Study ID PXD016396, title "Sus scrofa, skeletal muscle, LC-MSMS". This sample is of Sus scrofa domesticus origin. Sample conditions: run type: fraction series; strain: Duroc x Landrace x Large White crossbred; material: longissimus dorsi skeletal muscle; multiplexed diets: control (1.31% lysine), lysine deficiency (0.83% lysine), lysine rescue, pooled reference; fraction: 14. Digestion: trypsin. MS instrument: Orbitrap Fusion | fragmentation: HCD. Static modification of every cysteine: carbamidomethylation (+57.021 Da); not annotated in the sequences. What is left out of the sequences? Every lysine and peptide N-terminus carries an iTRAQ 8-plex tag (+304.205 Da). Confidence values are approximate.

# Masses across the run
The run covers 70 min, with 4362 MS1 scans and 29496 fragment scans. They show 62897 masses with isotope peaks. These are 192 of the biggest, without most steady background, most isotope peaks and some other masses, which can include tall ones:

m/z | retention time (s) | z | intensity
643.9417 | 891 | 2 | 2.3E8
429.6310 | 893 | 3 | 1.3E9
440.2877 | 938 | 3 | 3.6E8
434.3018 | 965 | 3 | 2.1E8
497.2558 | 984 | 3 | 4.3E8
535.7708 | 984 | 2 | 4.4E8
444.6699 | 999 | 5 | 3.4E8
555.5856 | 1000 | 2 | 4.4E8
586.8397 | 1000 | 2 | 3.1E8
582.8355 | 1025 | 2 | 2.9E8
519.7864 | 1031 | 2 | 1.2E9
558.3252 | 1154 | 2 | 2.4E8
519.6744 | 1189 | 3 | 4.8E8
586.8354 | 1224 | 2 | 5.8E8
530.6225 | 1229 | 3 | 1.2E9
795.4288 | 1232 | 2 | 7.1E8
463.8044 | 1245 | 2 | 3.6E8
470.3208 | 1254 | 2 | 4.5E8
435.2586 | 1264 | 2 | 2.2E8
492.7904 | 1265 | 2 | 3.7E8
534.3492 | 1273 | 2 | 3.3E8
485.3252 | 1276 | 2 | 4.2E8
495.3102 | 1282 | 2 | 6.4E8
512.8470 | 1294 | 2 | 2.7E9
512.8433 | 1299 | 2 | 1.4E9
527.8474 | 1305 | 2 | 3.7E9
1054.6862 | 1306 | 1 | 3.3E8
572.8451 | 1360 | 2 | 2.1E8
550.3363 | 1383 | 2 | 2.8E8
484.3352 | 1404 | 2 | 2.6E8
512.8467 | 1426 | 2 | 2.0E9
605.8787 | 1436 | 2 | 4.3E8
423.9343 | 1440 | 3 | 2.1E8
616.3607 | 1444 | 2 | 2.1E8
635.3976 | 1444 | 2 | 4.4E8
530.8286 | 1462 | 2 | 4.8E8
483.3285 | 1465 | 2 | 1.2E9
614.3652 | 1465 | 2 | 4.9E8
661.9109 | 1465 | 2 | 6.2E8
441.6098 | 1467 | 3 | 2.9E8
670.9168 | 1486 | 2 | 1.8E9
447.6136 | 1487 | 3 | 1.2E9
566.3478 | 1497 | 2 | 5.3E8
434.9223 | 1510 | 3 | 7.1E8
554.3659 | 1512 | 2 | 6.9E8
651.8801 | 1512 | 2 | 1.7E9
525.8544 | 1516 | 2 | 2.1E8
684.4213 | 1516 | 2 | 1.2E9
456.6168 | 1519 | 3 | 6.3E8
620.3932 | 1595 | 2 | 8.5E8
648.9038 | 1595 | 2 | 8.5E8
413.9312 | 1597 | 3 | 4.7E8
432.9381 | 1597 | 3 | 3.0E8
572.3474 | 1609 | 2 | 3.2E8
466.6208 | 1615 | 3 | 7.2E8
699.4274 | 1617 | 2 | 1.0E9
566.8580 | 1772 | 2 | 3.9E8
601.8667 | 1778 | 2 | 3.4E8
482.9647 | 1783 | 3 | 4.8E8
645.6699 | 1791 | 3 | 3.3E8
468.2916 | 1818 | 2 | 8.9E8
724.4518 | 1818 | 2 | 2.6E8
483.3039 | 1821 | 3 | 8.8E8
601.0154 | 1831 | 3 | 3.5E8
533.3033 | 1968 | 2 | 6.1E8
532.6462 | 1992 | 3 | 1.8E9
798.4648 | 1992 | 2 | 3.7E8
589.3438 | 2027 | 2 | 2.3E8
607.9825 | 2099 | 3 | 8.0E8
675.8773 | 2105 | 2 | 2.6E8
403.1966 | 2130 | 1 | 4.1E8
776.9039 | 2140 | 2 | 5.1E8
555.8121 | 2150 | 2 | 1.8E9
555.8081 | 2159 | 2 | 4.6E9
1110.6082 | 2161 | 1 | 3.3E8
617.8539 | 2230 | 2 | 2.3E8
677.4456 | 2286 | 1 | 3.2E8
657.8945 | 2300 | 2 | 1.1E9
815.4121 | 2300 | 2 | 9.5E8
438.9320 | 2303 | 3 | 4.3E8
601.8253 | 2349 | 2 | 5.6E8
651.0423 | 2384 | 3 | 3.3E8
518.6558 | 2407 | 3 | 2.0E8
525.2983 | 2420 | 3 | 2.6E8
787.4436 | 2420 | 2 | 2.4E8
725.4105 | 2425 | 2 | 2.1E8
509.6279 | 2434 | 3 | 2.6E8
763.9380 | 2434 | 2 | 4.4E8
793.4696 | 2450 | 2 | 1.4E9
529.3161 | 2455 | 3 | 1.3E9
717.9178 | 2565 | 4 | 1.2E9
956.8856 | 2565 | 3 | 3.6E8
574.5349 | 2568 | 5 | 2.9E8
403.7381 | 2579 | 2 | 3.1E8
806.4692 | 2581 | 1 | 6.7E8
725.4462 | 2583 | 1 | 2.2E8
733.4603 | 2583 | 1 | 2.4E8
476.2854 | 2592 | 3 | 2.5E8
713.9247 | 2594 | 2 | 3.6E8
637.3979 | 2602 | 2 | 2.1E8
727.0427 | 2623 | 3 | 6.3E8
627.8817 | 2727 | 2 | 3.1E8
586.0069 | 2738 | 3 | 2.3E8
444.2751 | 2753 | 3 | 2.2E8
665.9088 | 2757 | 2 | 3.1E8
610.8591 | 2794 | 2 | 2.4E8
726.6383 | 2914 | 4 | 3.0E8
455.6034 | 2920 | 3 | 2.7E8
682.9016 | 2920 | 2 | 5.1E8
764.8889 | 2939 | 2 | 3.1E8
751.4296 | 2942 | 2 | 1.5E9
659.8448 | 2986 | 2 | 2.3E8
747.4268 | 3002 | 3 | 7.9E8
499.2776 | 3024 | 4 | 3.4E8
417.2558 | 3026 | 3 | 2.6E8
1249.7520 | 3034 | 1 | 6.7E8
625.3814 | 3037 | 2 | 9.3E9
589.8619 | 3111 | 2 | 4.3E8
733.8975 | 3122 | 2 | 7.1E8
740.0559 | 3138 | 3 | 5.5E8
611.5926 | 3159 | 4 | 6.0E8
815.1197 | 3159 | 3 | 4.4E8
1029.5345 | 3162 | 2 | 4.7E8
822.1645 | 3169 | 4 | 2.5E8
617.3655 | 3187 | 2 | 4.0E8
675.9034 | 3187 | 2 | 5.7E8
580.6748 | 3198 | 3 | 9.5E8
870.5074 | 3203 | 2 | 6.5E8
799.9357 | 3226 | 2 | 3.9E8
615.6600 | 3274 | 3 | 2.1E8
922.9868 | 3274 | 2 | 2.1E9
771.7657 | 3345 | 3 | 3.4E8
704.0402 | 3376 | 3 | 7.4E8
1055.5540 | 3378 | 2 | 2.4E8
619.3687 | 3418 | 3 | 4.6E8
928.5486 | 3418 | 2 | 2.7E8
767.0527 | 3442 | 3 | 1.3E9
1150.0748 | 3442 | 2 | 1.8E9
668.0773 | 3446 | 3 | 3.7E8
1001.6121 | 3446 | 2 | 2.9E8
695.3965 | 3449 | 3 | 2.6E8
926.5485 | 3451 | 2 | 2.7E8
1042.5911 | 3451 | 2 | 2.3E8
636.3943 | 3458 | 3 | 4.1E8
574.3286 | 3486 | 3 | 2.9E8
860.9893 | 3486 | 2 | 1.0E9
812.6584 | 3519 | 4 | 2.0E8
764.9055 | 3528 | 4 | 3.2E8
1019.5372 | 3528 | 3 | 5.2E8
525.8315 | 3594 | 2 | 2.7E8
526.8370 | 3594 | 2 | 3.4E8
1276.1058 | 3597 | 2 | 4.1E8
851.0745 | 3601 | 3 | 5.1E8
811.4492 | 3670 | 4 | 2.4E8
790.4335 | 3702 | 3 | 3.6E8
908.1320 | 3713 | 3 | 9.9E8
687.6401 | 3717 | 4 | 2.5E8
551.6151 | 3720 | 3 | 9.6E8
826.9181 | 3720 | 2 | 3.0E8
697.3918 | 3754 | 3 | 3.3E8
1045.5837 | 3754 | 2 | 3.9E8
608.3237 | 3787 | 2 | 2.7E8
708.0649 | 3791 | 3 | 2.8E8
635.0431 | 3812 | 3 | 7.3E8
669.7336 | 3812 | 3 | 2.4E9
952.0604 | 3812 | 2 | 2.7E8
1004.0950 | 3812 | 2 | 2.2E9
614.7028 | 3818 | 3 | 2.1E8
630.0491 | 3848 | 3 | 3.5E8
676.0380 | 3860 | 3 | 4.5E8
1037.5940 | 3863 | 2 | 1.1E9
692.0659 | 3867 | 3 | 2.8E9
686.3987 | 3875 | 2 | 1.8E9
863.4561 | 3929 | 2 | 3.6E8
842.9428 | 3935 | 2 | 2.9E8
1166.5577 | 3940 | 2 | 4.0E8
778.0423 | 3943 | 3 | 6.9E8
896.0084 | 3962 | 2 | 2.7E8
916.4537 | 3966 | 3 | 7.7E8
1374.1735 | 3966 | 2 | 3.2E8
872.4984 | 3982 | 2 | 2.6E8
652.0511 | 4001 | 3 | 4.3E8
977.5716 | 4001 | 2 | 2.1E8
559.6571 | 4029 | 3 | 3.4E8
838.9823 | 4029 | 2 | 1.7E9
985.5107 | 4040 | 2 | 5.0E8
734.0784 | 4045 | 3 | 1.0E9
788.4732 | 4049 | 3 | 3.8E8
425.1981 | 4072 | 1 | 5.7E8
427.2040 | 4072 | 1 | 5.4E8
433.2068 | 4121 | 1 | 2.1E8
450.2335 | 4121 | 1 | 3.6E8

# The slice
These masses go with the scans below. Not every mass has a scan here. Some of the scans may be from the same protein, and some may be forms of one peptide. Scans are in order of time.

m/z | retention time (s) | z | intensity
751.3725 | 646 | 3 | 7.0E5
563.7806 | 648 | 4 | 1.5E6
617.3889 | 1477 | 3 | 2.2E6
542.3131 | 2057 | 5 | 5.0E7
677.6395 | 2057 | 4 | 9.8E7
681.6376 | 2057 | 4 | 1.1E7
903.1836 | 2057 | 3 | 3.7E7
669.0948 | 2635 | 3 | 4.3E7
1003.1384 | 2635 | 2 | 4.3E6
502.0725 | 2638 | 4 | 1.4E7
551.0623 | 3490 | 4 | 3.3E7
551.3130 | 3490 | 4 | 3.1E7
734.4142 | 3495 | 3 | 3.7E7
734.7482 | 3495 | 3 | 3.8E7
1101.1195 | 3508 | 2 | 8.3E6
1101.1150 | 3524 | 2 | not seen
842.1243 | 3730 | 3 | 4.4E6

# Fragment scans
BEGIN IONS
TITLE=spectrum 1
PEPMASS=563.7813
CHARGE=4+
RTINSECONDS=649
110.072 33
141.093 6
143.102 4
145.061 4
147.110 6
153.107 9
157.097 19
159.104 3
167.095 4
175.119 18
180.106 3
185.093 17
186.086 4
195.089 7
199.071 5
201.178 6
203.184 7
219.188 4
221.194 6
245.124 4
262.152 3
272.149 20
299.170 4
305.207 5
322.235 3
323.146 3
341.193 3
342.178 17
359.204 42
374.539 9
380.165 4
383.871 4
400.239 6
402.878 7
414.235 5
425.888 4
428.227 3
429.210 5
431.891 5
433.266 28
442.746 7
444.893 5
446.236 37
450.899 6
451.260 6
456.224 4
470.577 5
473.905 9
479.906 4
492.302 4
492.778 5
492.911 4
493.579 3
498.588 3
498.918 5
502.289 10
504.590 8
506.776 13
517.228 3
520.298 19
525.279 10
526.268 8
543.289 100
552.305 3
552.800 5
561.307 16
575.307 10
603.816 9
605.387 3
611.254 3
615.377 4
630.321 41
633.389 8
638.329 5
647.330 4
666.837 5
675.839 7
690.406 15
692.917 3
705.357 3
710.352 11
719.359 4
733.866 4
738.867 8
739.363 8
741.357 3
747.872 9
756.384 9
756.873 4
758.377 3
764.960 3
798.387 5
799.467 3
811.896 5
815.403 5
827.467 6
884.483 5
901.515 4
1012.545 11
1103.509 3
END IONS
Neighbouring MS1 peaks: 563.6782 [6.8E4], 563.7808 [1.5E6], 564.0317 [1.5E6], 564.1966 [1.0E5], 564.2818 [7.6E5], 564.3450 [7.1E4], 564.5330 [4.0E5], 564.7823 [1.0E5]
Putative peptide: QSLGHGQHGSGSGQSPSPSR (secure, 99%)
Fragment ions: 175.119 -> y1, 262.152 -> y2, 359.204 -> y3, 180.106 -> y3^2, 446.236 -> y4, 543.289 -> y5, 272.149 -> y5^2, 630.321 -> y6, 758.377 -> y7, 815.403 -> y8, 1103.509 -> y12, 433.266 -> b1, 520.298 -> b2, 633.389 -> b3, 690.406 -> b4, 827.467 -> b5, 414.235 -> b5^2, 884.483 -> b6, 442.746 -> b6^2, 1012.545 -> b7, 506.776 -> b7^2, 575.307 -> b8^2, 383.871 -> b8^3, 603.816 -> b9^2, 402.878 -> b9^3, 647.330 -> b10^2, 431.891 -> b10^3, 675.839 -> b11^2, 450.899 -> b11^3, 719.359 -> b12^2, 479.906 -> b12^3, 747.872 -> b13^2, 498.918 -> b13^3, 811.896 -> b14^2, 245.124 -> y2-NH3, 341.193 -> y3-H2O, 342.178 -> y3-NH3, 428.227 -> y4-H2O, 429.210 -> y4-NH3, 525.279 -> y5-H2O, 526.268 -> y5-NH3, 741.357 -> y7-NH3, 798.387 -> y8-NH3, 502.289 -> b2-H2O, 615.377 -> b3-H2O, 638.329 -> b10-H2O^2, 666.837 -> b11-H2O^2, 710.352 -> b12-H2O^2, 738.867 -> b13-H2O^2, 739.363 -> b13-NH3^2, 492.302 -> a2, 605.387 -> a3, 799.467 -> a5, 145.061 -> internal GS, 157.097 -> internal SP-CO, 185.093 -> internal SP, 186.086 -> internal GQ, 195.089 -> internal GH, 323.146 -> internal HGQ, 380.165 -> internal GHGQ, 110.072 -> H immonium

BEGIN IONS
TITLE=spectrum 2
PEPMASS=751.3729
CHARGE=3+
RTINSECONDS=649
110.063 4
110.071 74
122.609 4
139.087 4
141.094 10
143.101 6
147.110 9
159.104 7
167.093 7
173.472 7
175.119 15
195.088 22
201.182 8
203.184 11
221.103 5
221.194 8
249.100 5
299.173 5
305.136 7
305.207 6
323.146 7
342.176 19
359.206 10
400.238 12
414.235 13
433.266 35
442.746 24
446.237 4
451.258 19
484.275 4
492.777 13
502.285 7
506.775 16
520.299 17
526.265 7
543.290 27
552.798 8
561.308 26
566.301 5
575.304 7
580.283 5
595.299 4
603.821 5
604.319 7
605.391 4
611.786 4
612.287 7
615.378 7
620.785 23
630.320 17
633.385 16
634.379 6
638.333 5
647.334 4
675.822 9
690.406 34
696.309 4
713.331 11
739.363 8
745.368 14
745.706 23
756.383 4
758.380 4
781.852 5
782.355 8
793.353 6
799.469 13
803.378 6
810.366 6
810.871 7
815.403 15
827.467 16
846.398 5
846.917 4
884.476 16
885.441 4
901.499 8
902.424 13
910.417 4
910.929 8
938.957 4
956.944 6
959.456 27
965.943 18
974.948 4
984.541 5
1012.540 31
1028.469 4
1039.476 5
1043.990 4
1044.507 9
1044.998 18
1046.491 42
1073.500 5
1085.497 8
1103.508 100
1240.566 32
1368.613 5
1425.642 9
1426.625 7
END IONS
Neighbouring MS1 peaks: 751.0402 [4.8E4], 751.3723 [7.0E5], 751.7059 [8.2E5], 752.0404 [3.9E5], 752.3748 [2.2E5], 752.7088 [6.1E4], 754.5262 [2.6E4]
The same neutral mass as scan 1, in a different charge state and at about the same time. The peaks in common include that scan's y1, y3, y4, y5, y6, y7, y8 and y12.
Putative peptide: QSLGHGQHGSGSGQSPSPSR (secure, 99%)
Fragment ions: 175.119 -> y1, 359.206 -> y3, 446.237 -> y4, 543.290 -> y5, 630.320 -> y6, 758.380 -> y7, 815.403 -> y8, 902.424 -> y9, 959.456 -> y10, 1046.491 -> y11, 1103.508 -> y12, 1240.566 -> y13, 620.785 -> y13^2, 1368.613 -> y14, 1425.642 -> y15, 713.331 -> y15^2, 781.852 -> y16^2, 810.366 -> y17^2, 910.417 -> y19^2, 433.266 -> b1, 520.299 -> b2, 633.385 -> b3, 690.406 -> b4, 827.467 -> b5, 414.235 -> b5^2, 884.476 -> b6, 442.746 -> b6^2, 1012.540 -> b7, 506.775 -> b7^2, 575.304 -> b8^2, 603.821 -> b9^2, 647.334 -> b10^2, 342.176 -> y3-NH3, 526.265 -> y5-NH3, 1028.469 -> y11-H2O, 1085.497 -> y12-H2O, 611.786 -> y13-H2O^2, 675.822 -> y14-H2O^2, 502.285 -> b2-H2O, 615.378 -> b3-H2O, 566.301 -> b8-H2O^2, 595.299 -> b9-NH3^2, 638.333 -> b10-H2O^2, 739.363 -> b13-NH3^2, 803.378 -> b14-NH3^2, 846.398 -> b15-H2O^2, 846.917 -> b15-NH3^2, 938.957 -> b17-NH3^2, 605.391 -> a3, 799.469 -> a5, 745.368 -> precursor-H2O^3, 745.706 -> precursor-NH3^3, 167.093 -> internal GH-CO, 195.088 -> internal GH, 323.146 -> internal HGQ, 110.071 -> H immonium, 604.319 -> b9^2 M+1, 782.355 -> y16^2 M+1, 810.871 -> y17^2 M+1

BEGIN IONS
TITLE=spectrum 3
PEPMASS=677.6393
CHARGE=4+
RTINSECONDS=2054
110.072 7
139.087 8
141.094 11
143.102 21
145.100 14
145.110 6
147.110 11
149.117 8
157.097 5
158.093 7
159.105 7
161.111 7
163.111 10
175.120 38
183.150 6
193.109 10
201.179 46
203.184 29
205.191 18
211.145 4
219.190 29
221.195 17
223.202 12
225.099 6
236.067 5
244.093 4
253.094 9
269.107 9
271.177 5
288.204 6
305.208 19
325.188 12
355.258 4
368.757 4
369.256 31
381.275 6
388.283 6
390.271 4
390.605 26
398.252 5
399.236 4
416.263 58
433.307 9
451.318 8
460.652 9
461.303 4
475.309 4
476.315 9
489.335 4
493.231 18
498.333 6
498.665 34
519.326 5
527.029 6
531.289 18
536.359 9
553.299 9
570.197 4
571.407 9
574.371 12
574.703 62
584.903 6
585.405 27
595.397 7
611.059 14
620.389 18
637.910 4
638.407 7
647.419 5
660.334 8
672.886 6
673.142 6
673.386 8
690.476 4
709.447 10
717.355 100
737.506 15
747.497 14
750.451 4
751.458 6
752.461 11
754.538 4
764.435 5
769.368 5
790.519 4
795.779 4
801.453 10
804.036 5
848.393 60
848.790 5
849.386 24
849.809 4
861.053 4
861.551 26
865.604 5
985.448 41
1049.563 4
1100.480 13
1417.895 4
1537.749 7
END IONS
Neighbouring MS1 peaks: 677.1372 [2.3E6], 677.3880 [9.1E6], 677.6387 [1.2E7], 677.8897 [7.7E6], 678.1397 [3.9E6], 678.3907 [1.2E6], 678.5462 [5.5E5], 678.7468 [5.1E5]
Putative peptide: KKPLNIDHMGEDQLR as its M+1 isotope (secure, 99%)
Fragment ions: 175.120 -> y1, 288.204 -> y2, 416.263 -> y3, 531.289 -> y4, 660.334 -> y5, 717.355 -> y6, 848.393 -> y7, 985.448 -> y8, 493.231 -> y8^2, 1100.480 -> y9, 1537.749 -> y13, 769.368 -> y13^2, 737.506 -> b1, 369.256 -> b1^2, 585.405 -> b2^2, 390.605 -> b2^3, 690.476 -> b4^2, 460.652 -> b4^3, 747.497 -> b5^2, 498.665 -> b5^3, 804.036 -> b6^2, 536.359 -> b6^3, 861.551 -> b7^2, 574.703 -> b7^3, 620.389 -> b8^3, 764.435 -> b12^3, 158.093 -> y1-NH3, 271.177 -> y2-NH3, 398.252 -> y3-H2O, 399.236 -> y3-NH3, 672.886 -> precursor-H2O^4, 673.142 -> precursor-NH3^4, 183.150 -> internal PL-CO, 211.145 -> internal PL, 225.099 -> internal DH-CO, 244.093 -> internal DQ, 253.094 -> internal DH, 269.107 -> internal HM, 325.188 -> internal PLN, 553.299 -> internal PLNID, 110.072 -> H immonium

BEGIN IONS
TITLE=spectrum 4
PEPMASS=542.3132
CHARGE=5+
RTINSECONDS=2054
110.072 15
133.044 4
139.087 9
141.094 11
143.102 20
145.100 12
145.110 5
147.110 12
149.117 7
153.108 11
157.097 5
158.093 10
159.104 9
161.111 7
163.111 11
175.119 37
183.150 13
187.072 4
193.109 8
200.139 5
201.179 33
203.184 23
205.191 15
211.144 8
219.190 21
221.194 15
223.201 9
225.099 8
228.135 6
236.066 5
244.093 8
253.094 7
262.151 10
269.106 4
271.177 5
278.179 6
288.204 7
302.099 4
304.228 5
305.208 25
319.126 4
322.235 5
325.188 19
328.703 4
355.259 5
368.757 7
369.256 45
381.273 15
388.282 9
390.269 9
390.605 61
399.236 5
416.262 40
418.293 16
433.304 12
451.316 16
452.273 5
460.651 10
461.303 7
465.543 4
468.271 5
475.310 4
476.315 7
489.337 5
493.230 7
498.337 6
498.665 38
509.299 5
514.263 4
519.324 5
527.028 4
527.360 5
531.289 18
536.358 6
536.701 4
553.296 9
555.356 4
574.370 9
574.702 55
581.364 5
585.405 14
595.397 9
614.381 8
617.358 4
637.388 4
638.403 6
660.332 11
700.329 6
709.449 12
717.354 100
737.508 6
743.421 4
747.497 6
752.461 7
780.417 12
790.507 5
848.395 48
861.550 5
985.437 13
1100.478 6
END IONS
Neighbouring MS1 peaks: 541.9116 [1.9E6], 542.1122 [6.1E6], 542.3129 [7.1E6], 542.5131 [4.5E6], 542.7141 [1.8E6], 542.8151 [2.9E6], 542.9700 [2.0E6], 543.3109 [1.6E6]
Putative peptide: KKPLNIDHMGEDQLR as its M+1 isotope (secure, 99%)
Fragment ions: 175.119 -> y1, 288.204 -> y2, 416.262 -> y3, 531.289 -> y4, 660.332 -> y5, 717.354 -> y6, 848.395 -> y7, 985.437 -> y8, 493.230 -> y8^2, 1100.478 -> y9, 737.508 -> b1, 369.256 -> b1^2, 585.405 -> b2^2, 390.605 -> b2^3, 460.651 -> b4^3, 747.497 -> b5^2, 498.665 -> b5^3, 536.358 -> b6^3, 861.550 -> b7^2, 574.702 -> b7^3, 158.093 -> y1-NH3, 271.177 -> y2-NH3, 399.236 -> y3-NH3, 514.263 -> y4-NH3, 700.329 -> y6-NH3, 183.150 -> internal PL-CO, 187.072 -> internal GE, 200.139 -> internal LN-CO, 211.144 -> internal PL, 225.099 -> internal DH-CO, 228.135 -> internal LN, 244.093 -> internal DQ, 253.094 -> internal DH, 269.106 -> internal HM, 302.099 -> internal GED, 325.188 -> internal PLN, 553.296 -> internal PLNID, 110.072 -> H immonium

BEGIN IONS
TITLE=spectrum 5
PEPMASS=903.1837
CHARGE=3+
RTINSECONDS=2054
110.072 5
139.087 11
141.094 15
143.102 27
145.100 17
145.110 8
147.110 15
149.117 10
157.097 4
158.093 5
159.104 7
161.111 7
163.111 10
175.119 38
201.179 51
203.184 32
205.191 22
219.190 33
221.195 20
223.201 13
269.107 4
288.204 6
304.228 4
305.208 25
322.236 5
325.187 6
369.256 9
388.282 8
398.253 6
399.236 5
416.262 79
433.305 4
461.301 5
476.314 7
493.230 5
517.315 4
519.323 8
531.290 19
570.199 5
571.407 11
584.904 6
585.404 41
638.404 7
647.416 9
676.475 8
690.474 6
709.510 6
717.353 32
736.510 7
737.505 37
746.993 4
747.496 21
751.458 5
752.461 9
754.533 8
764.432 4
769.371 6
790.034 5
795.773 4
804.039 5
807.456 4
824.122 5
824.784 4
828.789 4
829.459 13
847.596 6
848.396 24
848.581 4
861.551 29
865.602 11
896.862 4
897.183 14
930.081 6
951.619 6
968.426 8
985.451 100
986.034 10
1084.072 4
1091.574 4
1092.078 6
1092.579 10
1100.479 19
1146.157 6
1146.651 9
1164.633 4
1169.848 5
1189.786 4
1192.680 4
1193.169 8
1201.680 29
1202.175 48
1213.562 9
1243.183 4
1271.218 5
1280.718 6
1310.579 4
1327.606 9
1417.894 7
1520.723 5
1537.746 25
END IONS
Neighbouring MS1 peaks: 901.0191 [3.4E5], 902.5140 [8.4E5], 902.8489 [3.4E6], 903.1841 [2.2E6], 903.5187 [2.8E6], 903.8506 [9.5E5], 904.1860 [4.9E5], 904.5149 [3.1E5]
Putative peptide: KKPLNIDHMGEDQLR as its M+1 isotope (secure, 99%)
Fragment ions: 175.119 -> y1, 288.204 -> y2, 416.262 -> y3, 531.290 -> y4, 717.353 -> y6, 848.396 -> y7, 985.451 -> y8, 493.230 -> y8^2, 1100.479 -> y9, 1213.562 -> y10, 1327.606 -> y11, 1537.746 -> y13, 769.371 -> y13^2, 737.505 -> b1, 369.256 -> b1^2, 585.404 -> b2^2, 690.474 -> b4^2, 747.496 -> b5^2, 804.039 -> b6^2, 861.551 -> b7^2, 930.081 -> b8^2, 1146.157 -> b12^2, 158.093 -> y1-NH3, 398.253 -> y3-H2O, 399.236 -> y3-NH3, 968.426 -> y8-NH3, 1310.579 -> y11-NH3, 1520.723 -> y13-NH3, 1201.680 -> b13-NH3^2, 709.510 -> a1, 896.862 -> precursor-H2O^3, 897.183 -> precursor-NH3^3, 269.107 -> internal HM, 325.187 -> internal PLN, 110.072 -> H immonium, 1146.651 -> b12^2 M+1, 1202.175 -> b13-NH3^2 M+1

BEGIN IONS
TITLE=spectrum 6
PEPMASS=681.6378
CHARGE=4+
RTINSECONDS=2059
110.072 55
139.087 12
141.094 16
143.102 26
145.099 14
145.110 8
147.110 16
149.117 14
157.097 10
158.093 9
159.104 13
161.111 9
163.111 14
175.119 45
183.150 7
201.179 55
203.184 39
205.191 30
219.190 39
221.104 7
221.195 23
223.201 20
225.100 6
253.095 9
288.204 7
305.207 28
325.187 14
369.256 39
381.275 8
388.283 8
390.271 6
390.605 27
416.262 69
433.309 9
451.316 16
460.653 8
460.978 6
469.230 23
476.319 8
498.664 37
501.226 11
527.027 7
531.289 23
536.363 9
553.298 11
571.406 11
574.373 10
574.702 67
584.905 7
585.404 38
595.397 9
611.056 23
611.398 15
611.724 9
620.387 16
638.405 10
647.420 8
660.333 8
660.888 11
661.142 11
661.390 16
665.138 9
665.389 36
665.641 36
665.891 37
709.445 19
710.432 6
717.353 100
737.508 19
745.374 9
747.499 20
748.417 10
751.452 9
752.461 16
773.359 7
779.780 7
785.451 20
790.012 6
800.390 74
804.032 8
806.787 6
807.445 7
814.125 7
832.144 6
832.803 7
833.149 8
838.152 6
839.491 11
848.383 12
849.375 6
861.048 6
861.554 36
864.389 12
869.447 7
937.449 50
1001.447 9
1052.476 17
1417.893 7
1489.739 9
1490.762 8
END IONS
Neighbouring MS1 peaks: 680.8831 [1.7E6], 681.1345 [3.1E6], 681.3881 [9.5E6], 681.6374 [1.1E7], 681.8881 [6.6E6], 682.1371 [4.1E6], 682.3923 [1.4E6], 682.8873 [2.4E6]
Putative peptide: KKPLNIDHM[Oxidation]GEDQLR as its M+1 isotope (probable, 95%); alternatively KKPLNIDH[Oxidation]MGEDQLR as its M+1 isotope (outside chance, 5%)
The peaks do not settle the modification site.
Fragment ions for the first candidate: 175.119 -> y1, 288.204 -> y2, 416.262 -> y3, 531.289 -> y4, 660.333 -> y5, 717.353 -> y6, 864.389 -> y7, 1001.447 -> y8, 501.226 -> y8^2, 737.508 -> b1, 369.256 -> b1^2, 585.404 -> b2^2, 390.605 -> b2^3, 460.653 -> b4^3, 747.499 -> b5^2, 498.664 -> b5^3, 804.032 -> b6^2, 536.363 -> b6^3, 861.554 -> b7^2, 574.702 -> b7^3, 620.387 -> b8^3, 158.093 -> y1-NH3, 800.390 -> y7-CH4SO, 937.449 -> y8-CH4SO, 469.230 -> y8-CH4SO^2, 1052.476 -> y9-CH4SO, 1489.739 -> y13-CH4SO, 665.389 -> precursor-CH4SO^4, 325.187 -> internal PLN, 553.298 -> internal PLNID, 110.072 -> H immonium, 665.641 -> precursor-CH4SO^4 M+1, 665.891 -> precursor-CH4SO^4 M+2

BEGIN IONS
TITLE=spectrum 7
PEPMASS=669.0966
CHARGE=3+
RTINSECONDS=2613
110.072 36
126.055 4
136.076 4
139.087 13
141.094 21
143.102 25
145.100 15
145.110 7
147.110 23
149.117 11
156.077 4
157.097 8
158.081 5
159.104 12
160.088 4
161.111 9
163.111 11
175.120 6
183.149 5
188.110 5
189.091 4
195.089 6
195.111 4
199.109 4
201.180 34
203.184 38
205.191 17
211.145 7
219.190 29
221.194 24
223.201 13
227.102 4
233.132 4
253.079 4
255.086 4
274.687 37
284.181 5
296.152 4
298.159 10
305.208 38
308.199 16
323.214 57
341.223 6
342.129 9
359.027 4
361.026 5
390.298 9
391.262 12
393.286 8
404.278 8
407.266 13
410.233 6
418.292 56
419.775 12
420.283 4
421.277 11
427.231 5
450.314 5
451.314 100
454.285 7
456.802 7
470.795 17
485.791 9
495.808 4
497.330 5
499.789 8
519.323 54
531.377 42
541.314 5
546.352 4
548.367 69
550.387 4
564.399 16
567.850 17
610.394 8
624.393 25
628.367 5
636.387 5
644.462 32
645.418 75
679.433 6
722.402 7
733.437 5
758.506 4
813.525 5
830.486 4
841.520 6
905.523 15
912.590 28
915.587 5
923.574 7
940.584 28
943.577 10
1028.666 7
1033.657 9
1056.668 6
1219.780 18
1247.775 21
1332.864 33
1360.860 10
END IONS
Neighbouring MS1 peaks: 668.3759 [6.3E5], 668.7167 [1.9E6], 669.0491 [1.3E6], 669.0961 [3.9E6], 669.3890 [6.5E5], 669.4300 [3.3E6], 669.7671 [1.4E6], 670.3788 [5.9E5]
Putative peptide: PSRPVVPPLIPPK (secure, 99%)
Fragment ions: 451.314 -> y1, 548.367 -> y2, 274.687 -> y2^2, 645.418 -> y3, 323.214 -> y3^2, 758.506 -> y4, 841.520 -> b5, 940.584 -> b6, 470.795 -> b6^2, 519.323 -> b7^2, 567.850 -> b8^2, 1247.775 -> b9, 624.393 -> b9^2, 1360.860 -> b10, 628.367 -> b3-NH3, 813.525 -> a5, 912.590 -> a6, 1219.780 -> a9, 1332.864 -> a10, 308.199 -> internal PPL, 407.266 -> internal VPPL, 421.277 -> internal PPLI

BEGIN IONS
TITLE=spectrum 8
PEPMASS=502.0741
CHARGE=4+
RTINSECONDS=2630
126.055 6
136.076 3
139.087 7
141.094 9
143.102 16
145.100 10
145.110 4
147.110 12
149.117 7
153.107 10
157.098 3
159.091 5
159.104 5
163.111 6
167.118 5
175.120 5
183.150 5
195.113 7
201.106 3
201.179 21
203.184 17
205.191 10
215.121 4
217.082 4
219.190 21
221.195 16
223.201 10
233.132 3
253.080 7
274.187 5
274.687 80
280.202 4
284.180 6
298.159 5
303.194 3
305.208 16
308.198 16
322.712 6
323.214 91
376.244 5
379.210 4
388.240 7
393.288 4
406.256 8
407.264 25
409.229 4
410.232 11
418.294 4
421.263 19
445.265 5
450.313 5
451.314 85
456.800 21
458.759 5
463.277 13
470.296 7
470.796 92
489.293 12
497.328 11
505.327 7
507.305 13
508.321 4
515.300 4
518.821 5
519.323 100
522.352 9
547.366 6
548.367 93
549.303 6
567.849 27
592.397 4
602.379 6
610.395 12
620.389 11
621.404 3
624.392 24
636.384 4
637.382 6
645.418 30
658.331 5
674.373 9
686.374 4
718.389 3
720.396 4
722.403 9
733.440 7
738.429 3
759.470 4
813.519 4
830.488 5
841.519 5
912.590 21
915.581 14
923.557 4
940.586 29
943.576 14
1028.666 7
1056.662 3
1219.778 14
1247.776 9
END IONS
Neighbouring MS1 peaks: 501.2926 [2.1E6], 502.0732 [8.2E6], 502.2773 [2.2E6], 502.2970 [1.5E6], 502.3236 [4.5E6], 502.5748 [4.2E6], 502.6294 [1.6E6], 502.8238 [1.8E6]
Same neutral mass as scan 7, at another charge and at about the same time. Recurring here: scan 7's b8^2, b9, b9^2, y1, y2, y2^2, y3 and y3^2.
Putative peptide: PSRPVVPPLIPPK (secure, 99%)
Fragment ions: 451.314 -> y1, 548.367 -> y2, 274.687 -> y2^2, 645.418 -> y3, 323.214 -> y3^2, 489.293 -> b2, 841.519 -> b5, 421.263 -> b5^2, 940.586 -> b6, 470.796 -> b6^2, 519.323 -> b7^2, 567.849 -> b8^2, 1247.776 -> b9, 624.392 -> b9^2, 923.557 -> b6-NH3, 813.519 -> a5, 912.590 -> a6, 1219.778 -> a9, 167.118 -> internal PP-CO, 195.113 -> internal PP, 308.198 -> internal PPL, 407.264 -> internal VPPL

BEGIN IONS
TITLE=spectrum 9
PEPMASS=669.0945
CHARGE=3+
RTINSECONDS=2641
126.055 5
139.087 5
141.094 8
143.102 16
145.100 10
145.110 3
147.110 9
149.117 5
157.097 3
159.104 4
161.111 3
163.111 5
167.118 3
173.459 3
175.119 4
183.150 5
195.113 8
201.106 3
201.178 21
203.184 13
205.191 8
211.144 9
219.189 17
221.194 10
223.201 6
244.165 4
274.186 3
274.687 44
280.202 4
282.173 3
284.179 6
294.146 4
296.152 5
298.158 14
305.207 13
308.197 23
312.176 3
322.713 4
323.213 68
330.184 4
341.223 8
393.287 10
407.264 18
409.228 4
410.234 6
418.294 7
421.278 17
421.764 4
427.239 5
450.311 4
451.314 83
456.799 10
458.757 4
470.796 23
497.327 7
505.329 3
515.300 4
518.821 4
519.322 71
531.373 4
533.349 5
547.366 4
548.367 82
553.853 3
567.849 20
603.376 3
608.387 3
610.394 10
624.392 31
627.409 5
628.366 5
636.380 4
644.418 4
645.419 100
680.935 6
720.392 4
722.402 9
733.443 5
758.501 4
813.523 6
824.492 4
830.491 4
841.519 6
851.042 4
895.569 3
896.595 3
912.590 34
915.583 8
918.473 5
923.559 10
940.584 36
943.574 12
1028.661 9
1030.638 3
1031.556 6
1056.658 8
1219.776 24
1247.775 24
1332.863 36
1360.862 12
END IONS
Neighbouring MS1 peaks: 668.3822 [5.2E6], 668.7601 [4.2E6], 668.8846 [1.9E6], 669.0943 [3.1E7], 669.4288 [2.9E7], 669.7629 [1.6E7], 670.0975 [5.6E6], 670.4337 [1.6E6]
Same neutral mass as scan 8, at another charge and at about the same time. Recurring here: scan 8's b8^2, b9, b9^2, y1, y2, y2^2, y3 and y3^2.
Putative peptide: PSRPVVPPLIPPK (secure, 98%)
Fragment ions: 451.314 -> y1, 548.367 -> y2, 274.687 -> y2^2, 645.419 -> y3, 323.213 -> y3^2, 758.501 -> y4, 533.349 -> y7^2, 841.519 -> b5, 940.584 -> b6, 470.796 -> b6^2, 519.322 -> b7^2, 567.849 -> b8^2, 1247.775 -> b9, 624.392 -> b9^2, 1360.862 -> b10, 680.935 -> b10^2, 627.409 -> y3-H2O, 628.366 -> b3-NH3, 824.492 -> b5-NH3, 923.559 -> b6-NH3, 813.523 -> a5, 912.590 -> a6, 1219.776 -> a9, 1332.863 -> a10, 167.118 -> internal PP-CO, 183.150 -> internal PL-CO, 195.113 -> internal PP, 211.144 -> internal PL, 308.197 -> internal PPL, 407.264 -> internal VPPL, 421.278 -> internal PPLI

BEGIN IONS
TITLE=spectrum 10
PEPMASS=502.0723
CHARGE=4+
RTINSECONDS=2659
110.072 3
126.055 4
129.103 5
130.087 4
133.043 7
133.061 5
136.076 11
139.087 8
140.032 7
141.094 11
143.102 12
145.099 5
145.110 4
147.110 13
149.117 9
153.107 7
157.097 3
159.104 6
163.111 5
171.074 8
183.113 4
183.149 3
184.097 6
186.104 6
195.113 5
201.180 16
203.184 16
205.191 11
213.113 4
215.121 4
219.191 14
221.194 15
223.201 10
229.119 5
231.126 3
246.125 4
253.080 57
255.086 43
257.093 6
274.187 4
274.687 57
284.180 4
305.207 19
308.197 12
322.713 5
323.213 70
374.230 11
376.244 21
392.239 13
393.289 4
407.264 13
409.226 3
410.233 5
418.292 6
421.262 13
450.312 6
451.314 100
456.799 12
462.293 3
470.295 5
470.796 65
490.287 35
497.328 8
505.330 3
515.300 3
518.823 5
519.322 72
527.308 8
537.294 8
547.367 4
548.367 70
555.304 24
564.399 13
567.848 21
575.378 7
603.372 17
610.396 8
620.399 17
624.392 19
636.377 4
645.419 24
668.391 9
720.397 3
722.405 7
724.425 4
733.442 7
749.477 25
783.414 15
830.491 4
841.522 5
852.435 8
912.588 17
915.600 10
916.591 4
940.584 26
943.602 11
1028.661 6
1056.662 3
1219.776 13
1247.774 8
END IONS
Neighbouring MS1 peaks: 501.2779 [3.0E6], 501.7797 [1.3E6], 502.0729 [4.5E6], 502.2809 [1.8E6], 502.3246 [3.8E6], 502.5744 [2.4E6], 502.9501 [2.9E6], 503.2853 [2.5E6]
The same neutral mass as scan 9, at another charge and at about the same time. Recurring here: scan 9's b8^2, b9, b9^2, y1, y2, y2^2, y3 and y3^2.
Putative peptide: PSRPVVPPLIPPK (secure, 99%)
Fragment ions: 451.314 -> y1, 548.367 -> y2, 274.687 -> y2^2, 645.419 -> y3, 323.213 -> y3^2, 841.522 -> b5, 421.262 -> b5^2, 940.584 -> b6, 470.796 -> b6^2, 519.322 -> b7^2, 567.848 -> b8^2, 1247.774 -> b9, 624.392 -> b9^2, 912.588 -> a6, 1219.776 -> a9, 195.113 -> internal PP, 308.197 -> internal PPL, 407.264 -> internal VPPL

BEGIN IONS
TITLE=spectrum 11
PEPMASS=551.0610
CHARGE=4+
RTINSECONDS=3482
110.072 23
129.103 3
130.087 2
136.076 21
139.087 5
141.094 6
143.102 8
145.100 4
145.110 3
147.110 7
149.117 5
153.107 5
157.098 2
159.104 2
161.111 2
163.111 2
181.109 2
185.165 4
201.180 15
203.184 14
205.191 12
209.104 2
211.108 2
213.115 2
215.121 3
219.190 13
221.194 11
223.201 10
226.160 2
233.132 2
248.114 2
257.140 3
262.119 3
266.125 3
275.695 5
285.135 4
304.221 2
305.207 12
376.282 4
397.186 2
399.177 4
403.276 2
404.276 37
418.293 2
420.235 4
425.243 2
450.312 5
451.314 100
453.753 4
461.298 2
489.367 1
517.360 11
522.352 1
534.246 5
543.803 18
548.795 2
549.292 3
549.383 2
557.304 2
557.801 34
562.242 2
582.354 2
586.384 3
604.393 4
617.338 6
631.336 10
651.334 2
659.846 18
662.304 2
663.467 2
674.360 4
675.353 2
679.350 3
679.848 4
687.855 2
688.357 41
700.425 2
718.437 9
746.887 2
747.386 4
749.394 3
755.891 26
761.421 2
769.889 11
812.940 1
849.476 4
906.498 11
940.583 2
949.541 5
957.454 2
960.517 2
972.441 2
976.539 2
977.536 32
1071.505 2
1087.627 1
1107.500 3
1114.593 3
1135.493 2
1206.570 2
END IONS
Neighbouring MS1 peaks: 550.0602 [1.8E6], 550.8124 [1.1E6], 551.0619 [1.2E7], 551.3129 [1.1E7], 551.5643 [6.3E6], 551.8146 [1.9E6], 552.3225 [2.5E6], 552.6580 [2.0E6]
Putative peptide: VLSNMGAHFGGYLVK (secure, 99%)
Fragment ions: 451.314 -> y1, 226.160 -> y1^2, 275.695 -> y2^2, 663.467 -> y3, 940.583 -> y6, 1087.627 -> y7, 404.276 -> b1, 517.360 -> b2, 604.393 -> b3, 718.437 -> b4, 849.476 -> b5, 906.498 -> b6, 977.536 -> b7, 1114.593 -> b8, 557.801 -> b8^2, 631.336 -> b9^2, 659.846 -> b10^2, 688.357 -> b11^2, 769.889 -> b12^2, 586.384 -> b3-H2O, 700.425 -> b4-H2O, 960.517 -> b7-NH3, 548.795 -> b8-H2O^2, 549.292 -> b8-NH3^2, 651.334 -> b10-NH3^2, 679.350 -> b11-H2O^2, 679.848 -> b11-NH3^2, 376.282 -> a1, 489.367 -> a2, 949.541 -> a7, 181.109 -> internal AH-CO, 209.104 -> internal AH, 257.140 -> internal HF-CO, 262.119 -> internal FGG, 266.125 -> internal GAH, 285.135 -> internal HF, 399.177 -> internal HFGG, 110.072 -> H immonium, 136.076 -> Y immonium

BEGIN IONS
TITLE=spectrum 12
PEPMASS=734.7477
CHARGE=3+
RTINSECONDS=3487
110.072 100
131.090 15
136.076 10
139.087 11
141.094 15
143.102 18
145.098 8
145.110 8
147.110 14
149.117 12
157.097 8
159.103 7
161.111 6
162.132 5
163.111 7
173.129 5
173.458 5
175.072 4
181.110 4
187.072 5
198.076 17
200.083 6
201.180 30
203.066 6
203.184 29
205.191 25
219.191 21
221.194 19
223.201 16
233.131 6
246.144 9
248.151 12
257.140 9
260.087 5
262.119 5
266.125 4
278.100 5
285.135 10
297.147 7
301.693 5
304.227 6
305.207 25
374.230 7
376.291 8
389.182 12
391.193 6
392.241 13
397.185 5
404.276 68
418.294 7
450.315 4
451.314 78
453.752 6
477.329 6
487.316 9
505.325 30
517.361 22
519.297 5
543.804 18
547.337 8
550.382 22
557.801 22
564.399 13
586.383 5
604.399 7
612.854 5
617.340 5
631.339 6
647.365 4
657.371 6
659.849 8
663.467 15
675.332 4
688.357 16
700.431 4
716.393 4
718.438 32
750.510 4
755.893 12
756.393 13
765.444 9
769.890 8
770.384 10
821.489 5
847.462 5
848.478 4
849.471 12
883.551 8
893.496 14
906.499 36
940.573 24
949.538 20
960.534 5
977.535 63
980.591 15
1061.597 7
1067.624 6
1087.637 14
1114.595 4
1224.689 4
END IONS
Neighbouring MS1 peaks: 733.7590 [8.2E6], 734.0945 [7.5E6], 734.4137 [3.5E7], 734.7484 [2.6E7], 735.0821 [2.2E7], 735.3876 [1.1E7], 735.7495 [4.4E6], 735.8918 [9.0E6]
Putative peptide: VLSNMGAHFGGYLVK as its M+1 isotope (secure, 99%)
Fragment ions: 451.314 -> y1, 550.382 -> y2, 663.467 -> y3, 883.551 -> y5, 940.573 -> y6, 1087.637 -> y7, 1224.689 -> y8, 612.854 -> y8^2, 404.276 -> b1, 517.361 -> b2, 604.399 -> b3, 718.438 -> b4, 849.471 -> b5, 906.499 -> b6, 977.535 -> b7, 1114.595 -> b8, 557.801 -> b8^2, 631.339 -> b9^2, 659.849 -> b10^2, 688.357 -> b11^2, 769.890 -> b12^2, 586.383 -> b3-H2O, 700.431 -> b4-H2O, 376.291 -> a1, 949.538 -> a7, 257.140 -> internal HF-CO, 262.119 -> internal FGG, 266.125 -> internal GAH, 285.135 -> internal HF, 391.193 -> internal GGYL, 110.072 -> H immonium, 136.076 -> Y immonium

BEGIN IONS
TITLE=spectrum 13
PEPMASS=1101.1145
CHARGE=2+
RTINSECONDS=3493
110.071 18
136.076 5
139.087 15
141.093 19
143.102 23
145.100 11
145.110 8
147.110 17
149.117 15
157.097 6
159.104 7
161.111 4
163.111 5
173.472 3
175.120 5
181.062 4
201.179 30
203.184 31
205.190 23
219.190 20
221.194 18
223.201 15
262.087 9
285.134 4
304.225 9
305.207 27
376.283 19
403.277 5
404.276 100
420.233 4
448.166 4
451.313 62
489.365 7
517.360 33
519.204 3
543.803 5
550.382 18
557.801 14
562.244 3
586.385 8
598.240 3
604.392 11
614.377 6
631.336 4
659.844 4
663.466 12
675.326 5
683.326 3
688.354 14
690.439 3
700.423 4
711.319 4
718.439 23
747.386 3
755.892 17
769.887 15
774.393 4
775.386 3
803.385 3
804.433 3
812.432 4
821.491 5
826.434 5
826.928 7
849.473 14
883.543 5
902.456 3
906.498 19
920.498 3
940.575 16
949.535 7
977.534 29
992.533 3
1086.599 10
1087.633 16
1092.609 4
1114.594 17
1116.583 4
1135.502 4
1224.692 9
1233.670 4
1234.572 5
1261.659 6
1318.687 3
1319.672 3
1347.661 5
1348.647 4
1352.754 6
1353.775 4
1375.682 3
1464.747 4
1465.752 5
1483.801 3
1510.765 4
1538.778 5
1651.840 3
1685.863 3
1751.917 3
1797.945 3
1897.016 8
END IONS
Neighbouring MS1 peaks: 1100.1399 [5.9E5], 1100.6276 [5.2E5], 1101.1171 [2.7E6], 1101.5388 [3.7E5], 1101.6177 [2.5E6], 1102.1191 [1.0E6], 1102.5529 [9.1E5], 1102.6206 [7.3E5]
The same neutral mass as scan 11, in a different charge state and at about the same time. Shared peaks include that scan's b9^2, b10^2, b11^2, b12^2, y1, y3, y6 and y7.
Putative peptide: VLSNMGAHFGGYLVK (secure, 99%)
Fragment ions: 451.313 -> y1, 550.382 -> y2, 663.466 -> y3, 883.543 -> y5, 940.575 -> y6, 1087.633 -> y7, 1224.692 -> y8, 1352.754 -> y10, 1483.801 -> y11, 1797.945 -> y14, 404.276 -> b1, 517.360 -> b2, 604.392 -> b3, 718.439 -> b4, 849.473 -> b5, 906.498 -> b6, 977.534 -> b7, 1114.594 -> b8, 557.801 -> b8^2, 1261.659 -> b9, 631.336 -> b9^2, 1318.687 -> b10, 659.844 -> b10^2, 1375.682 -> b11, 688.354 -> b11^2, 1538.778 -> b12, 769.887 -> b12^2, 1651.840 -> b13, 826.434 -> b13^2, 586.385 -> b3-H2O, 700.423 -> b4-H2O, 376.283 -> a1, 489.365 -> a2, 690.439 -> a4, 949.535 -> a7, 1086.599 -> a8, 1233.670 -> a9, 1510.765 -> a12, 1092.609 -> precursor-NH3^2, 285.134 -> internal HF, 110.071 -> H immonium, 136.076 -> Y immonium, 826.928 -> b13^2 M+1

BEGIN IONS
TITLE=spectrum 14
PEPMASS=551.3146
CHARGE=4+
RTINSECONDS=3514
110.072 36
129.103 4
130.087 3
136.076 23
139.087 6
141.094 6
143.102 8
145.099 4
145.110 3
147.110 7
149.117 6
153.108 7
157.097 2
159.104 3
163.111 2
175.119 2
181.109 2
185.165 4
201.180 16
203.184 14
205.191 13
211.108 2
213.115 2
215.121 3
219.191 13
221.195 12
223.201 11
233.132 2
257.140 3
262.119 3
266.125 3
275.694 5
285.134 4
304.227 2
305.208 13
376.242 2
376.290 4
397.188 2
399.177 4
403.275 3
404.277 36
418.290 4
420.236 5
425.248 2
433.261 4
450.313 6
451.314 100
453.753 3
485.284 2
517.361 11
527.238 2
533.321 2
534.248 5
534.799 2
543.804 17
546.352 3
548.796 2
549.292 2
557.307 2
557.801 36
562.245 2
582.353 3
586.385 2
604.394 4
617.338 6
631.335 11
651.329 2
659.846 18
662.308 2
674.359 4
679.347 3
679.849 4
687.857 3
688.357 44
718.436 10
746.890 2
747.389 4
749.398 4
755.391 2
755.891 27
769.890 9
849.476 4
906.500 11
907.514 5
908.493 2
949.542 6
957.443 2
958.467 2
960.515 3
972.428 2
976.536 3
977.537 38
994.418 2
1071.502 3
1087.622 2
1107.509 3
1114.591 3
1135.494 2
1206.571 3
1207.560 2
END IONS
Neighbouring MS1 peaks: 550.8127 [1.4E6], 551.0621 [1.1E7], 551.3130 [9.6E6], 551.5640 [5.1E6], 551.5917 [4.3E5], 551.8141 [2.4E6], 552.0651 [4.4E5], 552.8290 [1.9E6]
Putative peptide: VLSNMGAHFGGYLVK as its M+1 isotope (secure, 99%)
Fragment ions: 451.314 -> y1, 275.694 -> y2^2, 1087.622 -> y7, 404.277 -> b1, 517.361 -> b2, 604.394 -> b3, 718.436 -> b4, 849.476 -> b5, 906.500 -> b6, 977.537 -> b7, 1114.591 -> b8, 557.801 -> b8^2, 631.335 -> b9^2, 659.846 -> b10^2, 688.357 -> b11^2, 769.890 -> b12^2, 586.385 -> b3-H2O, 960.515 -> b7-NH3, 548.796 -> b8-H2O^2, 549.292 -> b8-NH3^2, 651.329 -> b10-NH3^2, 679.347 -> b11-H2O^2, 679.849 -> b11-NH3^2, 376.290 -> a1, 949.542 -> a7, 257.140 -> internal HF-CO, 262.119 -> internal FGG, 266.125 -> internal GAH, 285.134 -> internal HF, 399.177 -> internal HFGG, 110.072 -> H immonium, 136.076 -> Y immonium

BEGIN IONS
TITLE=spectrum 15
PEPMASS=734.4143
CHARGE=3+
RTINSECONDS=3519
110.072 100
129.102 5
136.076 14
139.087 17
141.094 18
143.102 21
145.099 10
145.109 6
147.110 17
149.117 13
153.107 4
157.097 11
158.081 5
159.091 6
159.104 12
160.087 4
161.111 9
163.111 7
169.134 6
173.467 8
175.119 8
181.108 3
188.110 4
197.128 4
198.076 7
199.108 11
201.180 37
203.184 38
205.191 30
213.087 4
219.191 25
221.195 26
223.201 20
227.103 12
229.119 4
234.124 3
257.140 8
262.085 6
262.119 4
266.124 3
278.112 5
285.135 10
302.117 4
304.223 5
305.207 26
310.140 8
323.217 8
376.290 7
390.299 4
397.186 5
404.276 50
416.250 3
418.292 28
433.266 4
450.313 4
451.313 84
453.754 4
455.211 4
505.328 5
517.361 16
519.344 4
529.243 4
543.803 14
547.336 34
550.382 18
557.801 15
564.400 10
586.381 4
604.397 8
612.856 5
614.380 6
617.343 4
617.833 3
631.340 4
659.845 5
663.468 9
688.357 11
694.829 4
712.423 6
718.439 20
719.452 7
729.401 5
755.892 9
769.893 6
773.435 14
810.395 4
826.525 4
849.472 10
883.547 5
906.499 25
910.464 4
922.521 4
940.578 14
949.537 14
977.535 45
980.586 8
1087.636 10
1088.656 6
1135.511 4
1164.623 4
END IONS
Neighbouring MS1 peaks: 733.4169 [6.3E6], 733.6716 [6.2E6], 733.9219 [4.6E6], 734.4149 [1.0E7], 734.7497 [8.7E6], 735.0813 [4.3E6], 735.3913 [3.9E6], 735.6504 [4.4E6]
The same neutral mass as scan 11, at another charge. The peaks in common include scan 11's b9^2, b10^2, b11^2, b12^2, y1, y3, y6 and y7.
Putative peptide: VLSNMGAHFGGYLVK (secure, 99%)
Fragment ions: 451.313 -> y1, 550.382 -> y2, 663.468 -> y3, 826.525 -> y4, 883.547 -> y5, 940.578 -> y6, 1087.636 -> y7, 612.856 -> y8^2, 404.276 -> b1, 517.361 -> b2, 604.397 -> b3, 718.439 -> b4, 849.472 -> b5, 906.499 -> b6, 977.535 -> b7, 557.801 -> b8^2, 631.340 -> b9^2, 659.845 -> b10^2, 688.357 -> b11^2, 769.893 -> b12^2, 586.381 -> b3-H2O, 376.290 -> a1, 949.537 -> a7, 262.119 -> internal FGG, 266.124 -> internal GAH, 278.112 -> internal GGY, 110.072 -> H immonium, 136.076 -> Y immonium

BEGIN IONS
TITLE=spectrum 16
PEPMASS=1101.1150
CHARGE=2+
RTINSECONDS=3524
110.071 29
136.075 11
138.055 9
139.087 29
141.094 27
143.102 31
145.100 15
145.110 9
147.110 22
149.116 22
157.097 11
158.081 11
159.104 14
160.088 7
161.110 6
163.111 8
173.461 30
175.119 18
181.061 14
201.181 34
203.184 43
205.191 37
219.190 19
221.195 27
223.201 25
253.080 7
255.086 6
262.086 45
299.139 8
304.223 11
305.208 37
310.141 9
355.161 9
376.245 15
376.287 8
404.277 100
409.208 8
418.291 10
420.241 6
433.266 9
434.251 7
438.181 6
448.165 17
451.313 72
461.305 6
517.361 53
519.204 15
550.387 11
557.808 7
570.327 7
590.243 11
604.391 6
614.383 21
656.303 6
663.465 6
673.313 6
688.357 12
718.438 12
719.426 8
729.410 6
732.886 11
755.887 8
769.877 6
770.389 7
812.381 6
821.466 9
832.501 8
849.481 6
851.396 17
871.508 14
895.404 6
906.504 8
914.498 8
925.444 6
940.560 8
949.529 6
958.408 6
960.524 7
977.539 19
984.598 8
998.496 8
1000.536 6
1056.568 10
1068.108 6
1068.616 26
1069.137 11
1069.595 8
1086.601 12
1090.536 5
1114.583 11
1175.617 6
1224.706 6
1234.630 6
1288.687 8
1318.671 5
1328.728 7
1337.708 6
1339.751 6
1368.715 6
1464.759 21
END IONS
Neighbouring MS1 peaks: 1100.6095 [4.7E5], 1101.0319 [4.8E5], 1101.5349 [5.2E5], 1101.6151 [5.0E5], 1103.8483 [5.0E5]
The same neutral mass as scan 11, in a different charge state. The peaks in common include scan 11's b6, b7, b8, b8^2, b11^2, b12^2, y1 and y3.
Putative peptide: VLSNMGAHFGGYLVK (secure, 99%)
Fragment ions: 451.313 -> y1, 550.387 -> y2, 663.465 -> y3, 940.560 -> y6, 1224.706 -> y8, 404.277 -> b1, 517.361 -> b2, 604.391 -> b3, 718.438 -> b4, 849.481 -> b5, 906.504 -> b6, 977.539 -> b7, 1114.583 -> b8, 557.808 -> b8^2, 1318.671 -> b10, 688.357 -> b11^2, 769.877 -> b12^2, 960.524 -> b7-NH3, 376.287 -> a1, 1086.601 -> a8, 110.071 -> H immonium, 136.075 -> Y immonium, 305.208 -> tag ion

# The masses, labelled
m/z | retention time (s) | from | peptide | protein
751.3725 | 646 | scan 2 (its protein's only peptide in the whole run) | QSLGHGQHGSGSGQSPSPSR | HRNR of Homo sapiens, a contaminant (rests on one peptide)
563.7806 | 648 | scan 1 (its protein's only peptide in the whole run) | QSLGHGQHGSGSGQSPSPSR | HRNR of Homo sapiens, a contaminant (rests on one peptide)
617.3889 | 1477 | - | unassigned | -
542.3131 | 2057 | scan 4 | KKPLNIDHMGEDQLR as its M+1 isotope | TNNT1
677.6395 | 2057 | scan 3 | KKPLNIDHMGEDQLR as its M+1 isotope | TNNT1
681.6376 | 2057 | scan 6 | KKPLNIDHM[Oxidation]GEDQLR as its M+1 isotope (site uncertain) | TNNT1
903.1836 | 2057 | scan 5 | KKPLNIDHMGEDQLR as its M+1 isotope | TNNT1
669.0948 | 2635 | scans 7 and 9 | PSRPVVPPLIPPK | TNNT1
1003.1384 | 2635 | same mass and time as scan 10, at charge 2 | PSRPVVPPLIPPK | TNNT1
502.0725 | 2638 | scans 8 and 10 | PSRPVVPPLIPPK | TNNT1
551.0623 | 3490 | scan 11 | VLSNMGAHFGGYLVK | TNNT1
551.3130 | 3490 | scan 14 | VLSNMGAHFGGYLVK as its M+1 isotope | TNNT1
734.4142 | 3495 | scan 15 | VLSNMGAHFGGYLVK | TNNT1
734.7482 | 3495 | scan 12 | VLSNMGAHFGGYLVK as its M+1 isotope | TNNT1
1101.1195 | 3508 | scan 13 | VLSNMGAHFGGYLVK | TNNT1
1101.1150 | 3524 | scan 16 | VLSNMGAHFGGYLVK | TNNT1
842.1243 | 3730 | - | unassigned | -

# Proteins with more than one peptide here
- Scans 3, 4, 5, 6, 7, 8, 9, 10, 11, 12, 13, 14, 15 and 16: 3 peptides of Troponin T, slow skeletal muscle (TNNT1, Q75ZZ6). These scans cover residues 42-54, 153-167 and 190-204 of its 262 residues.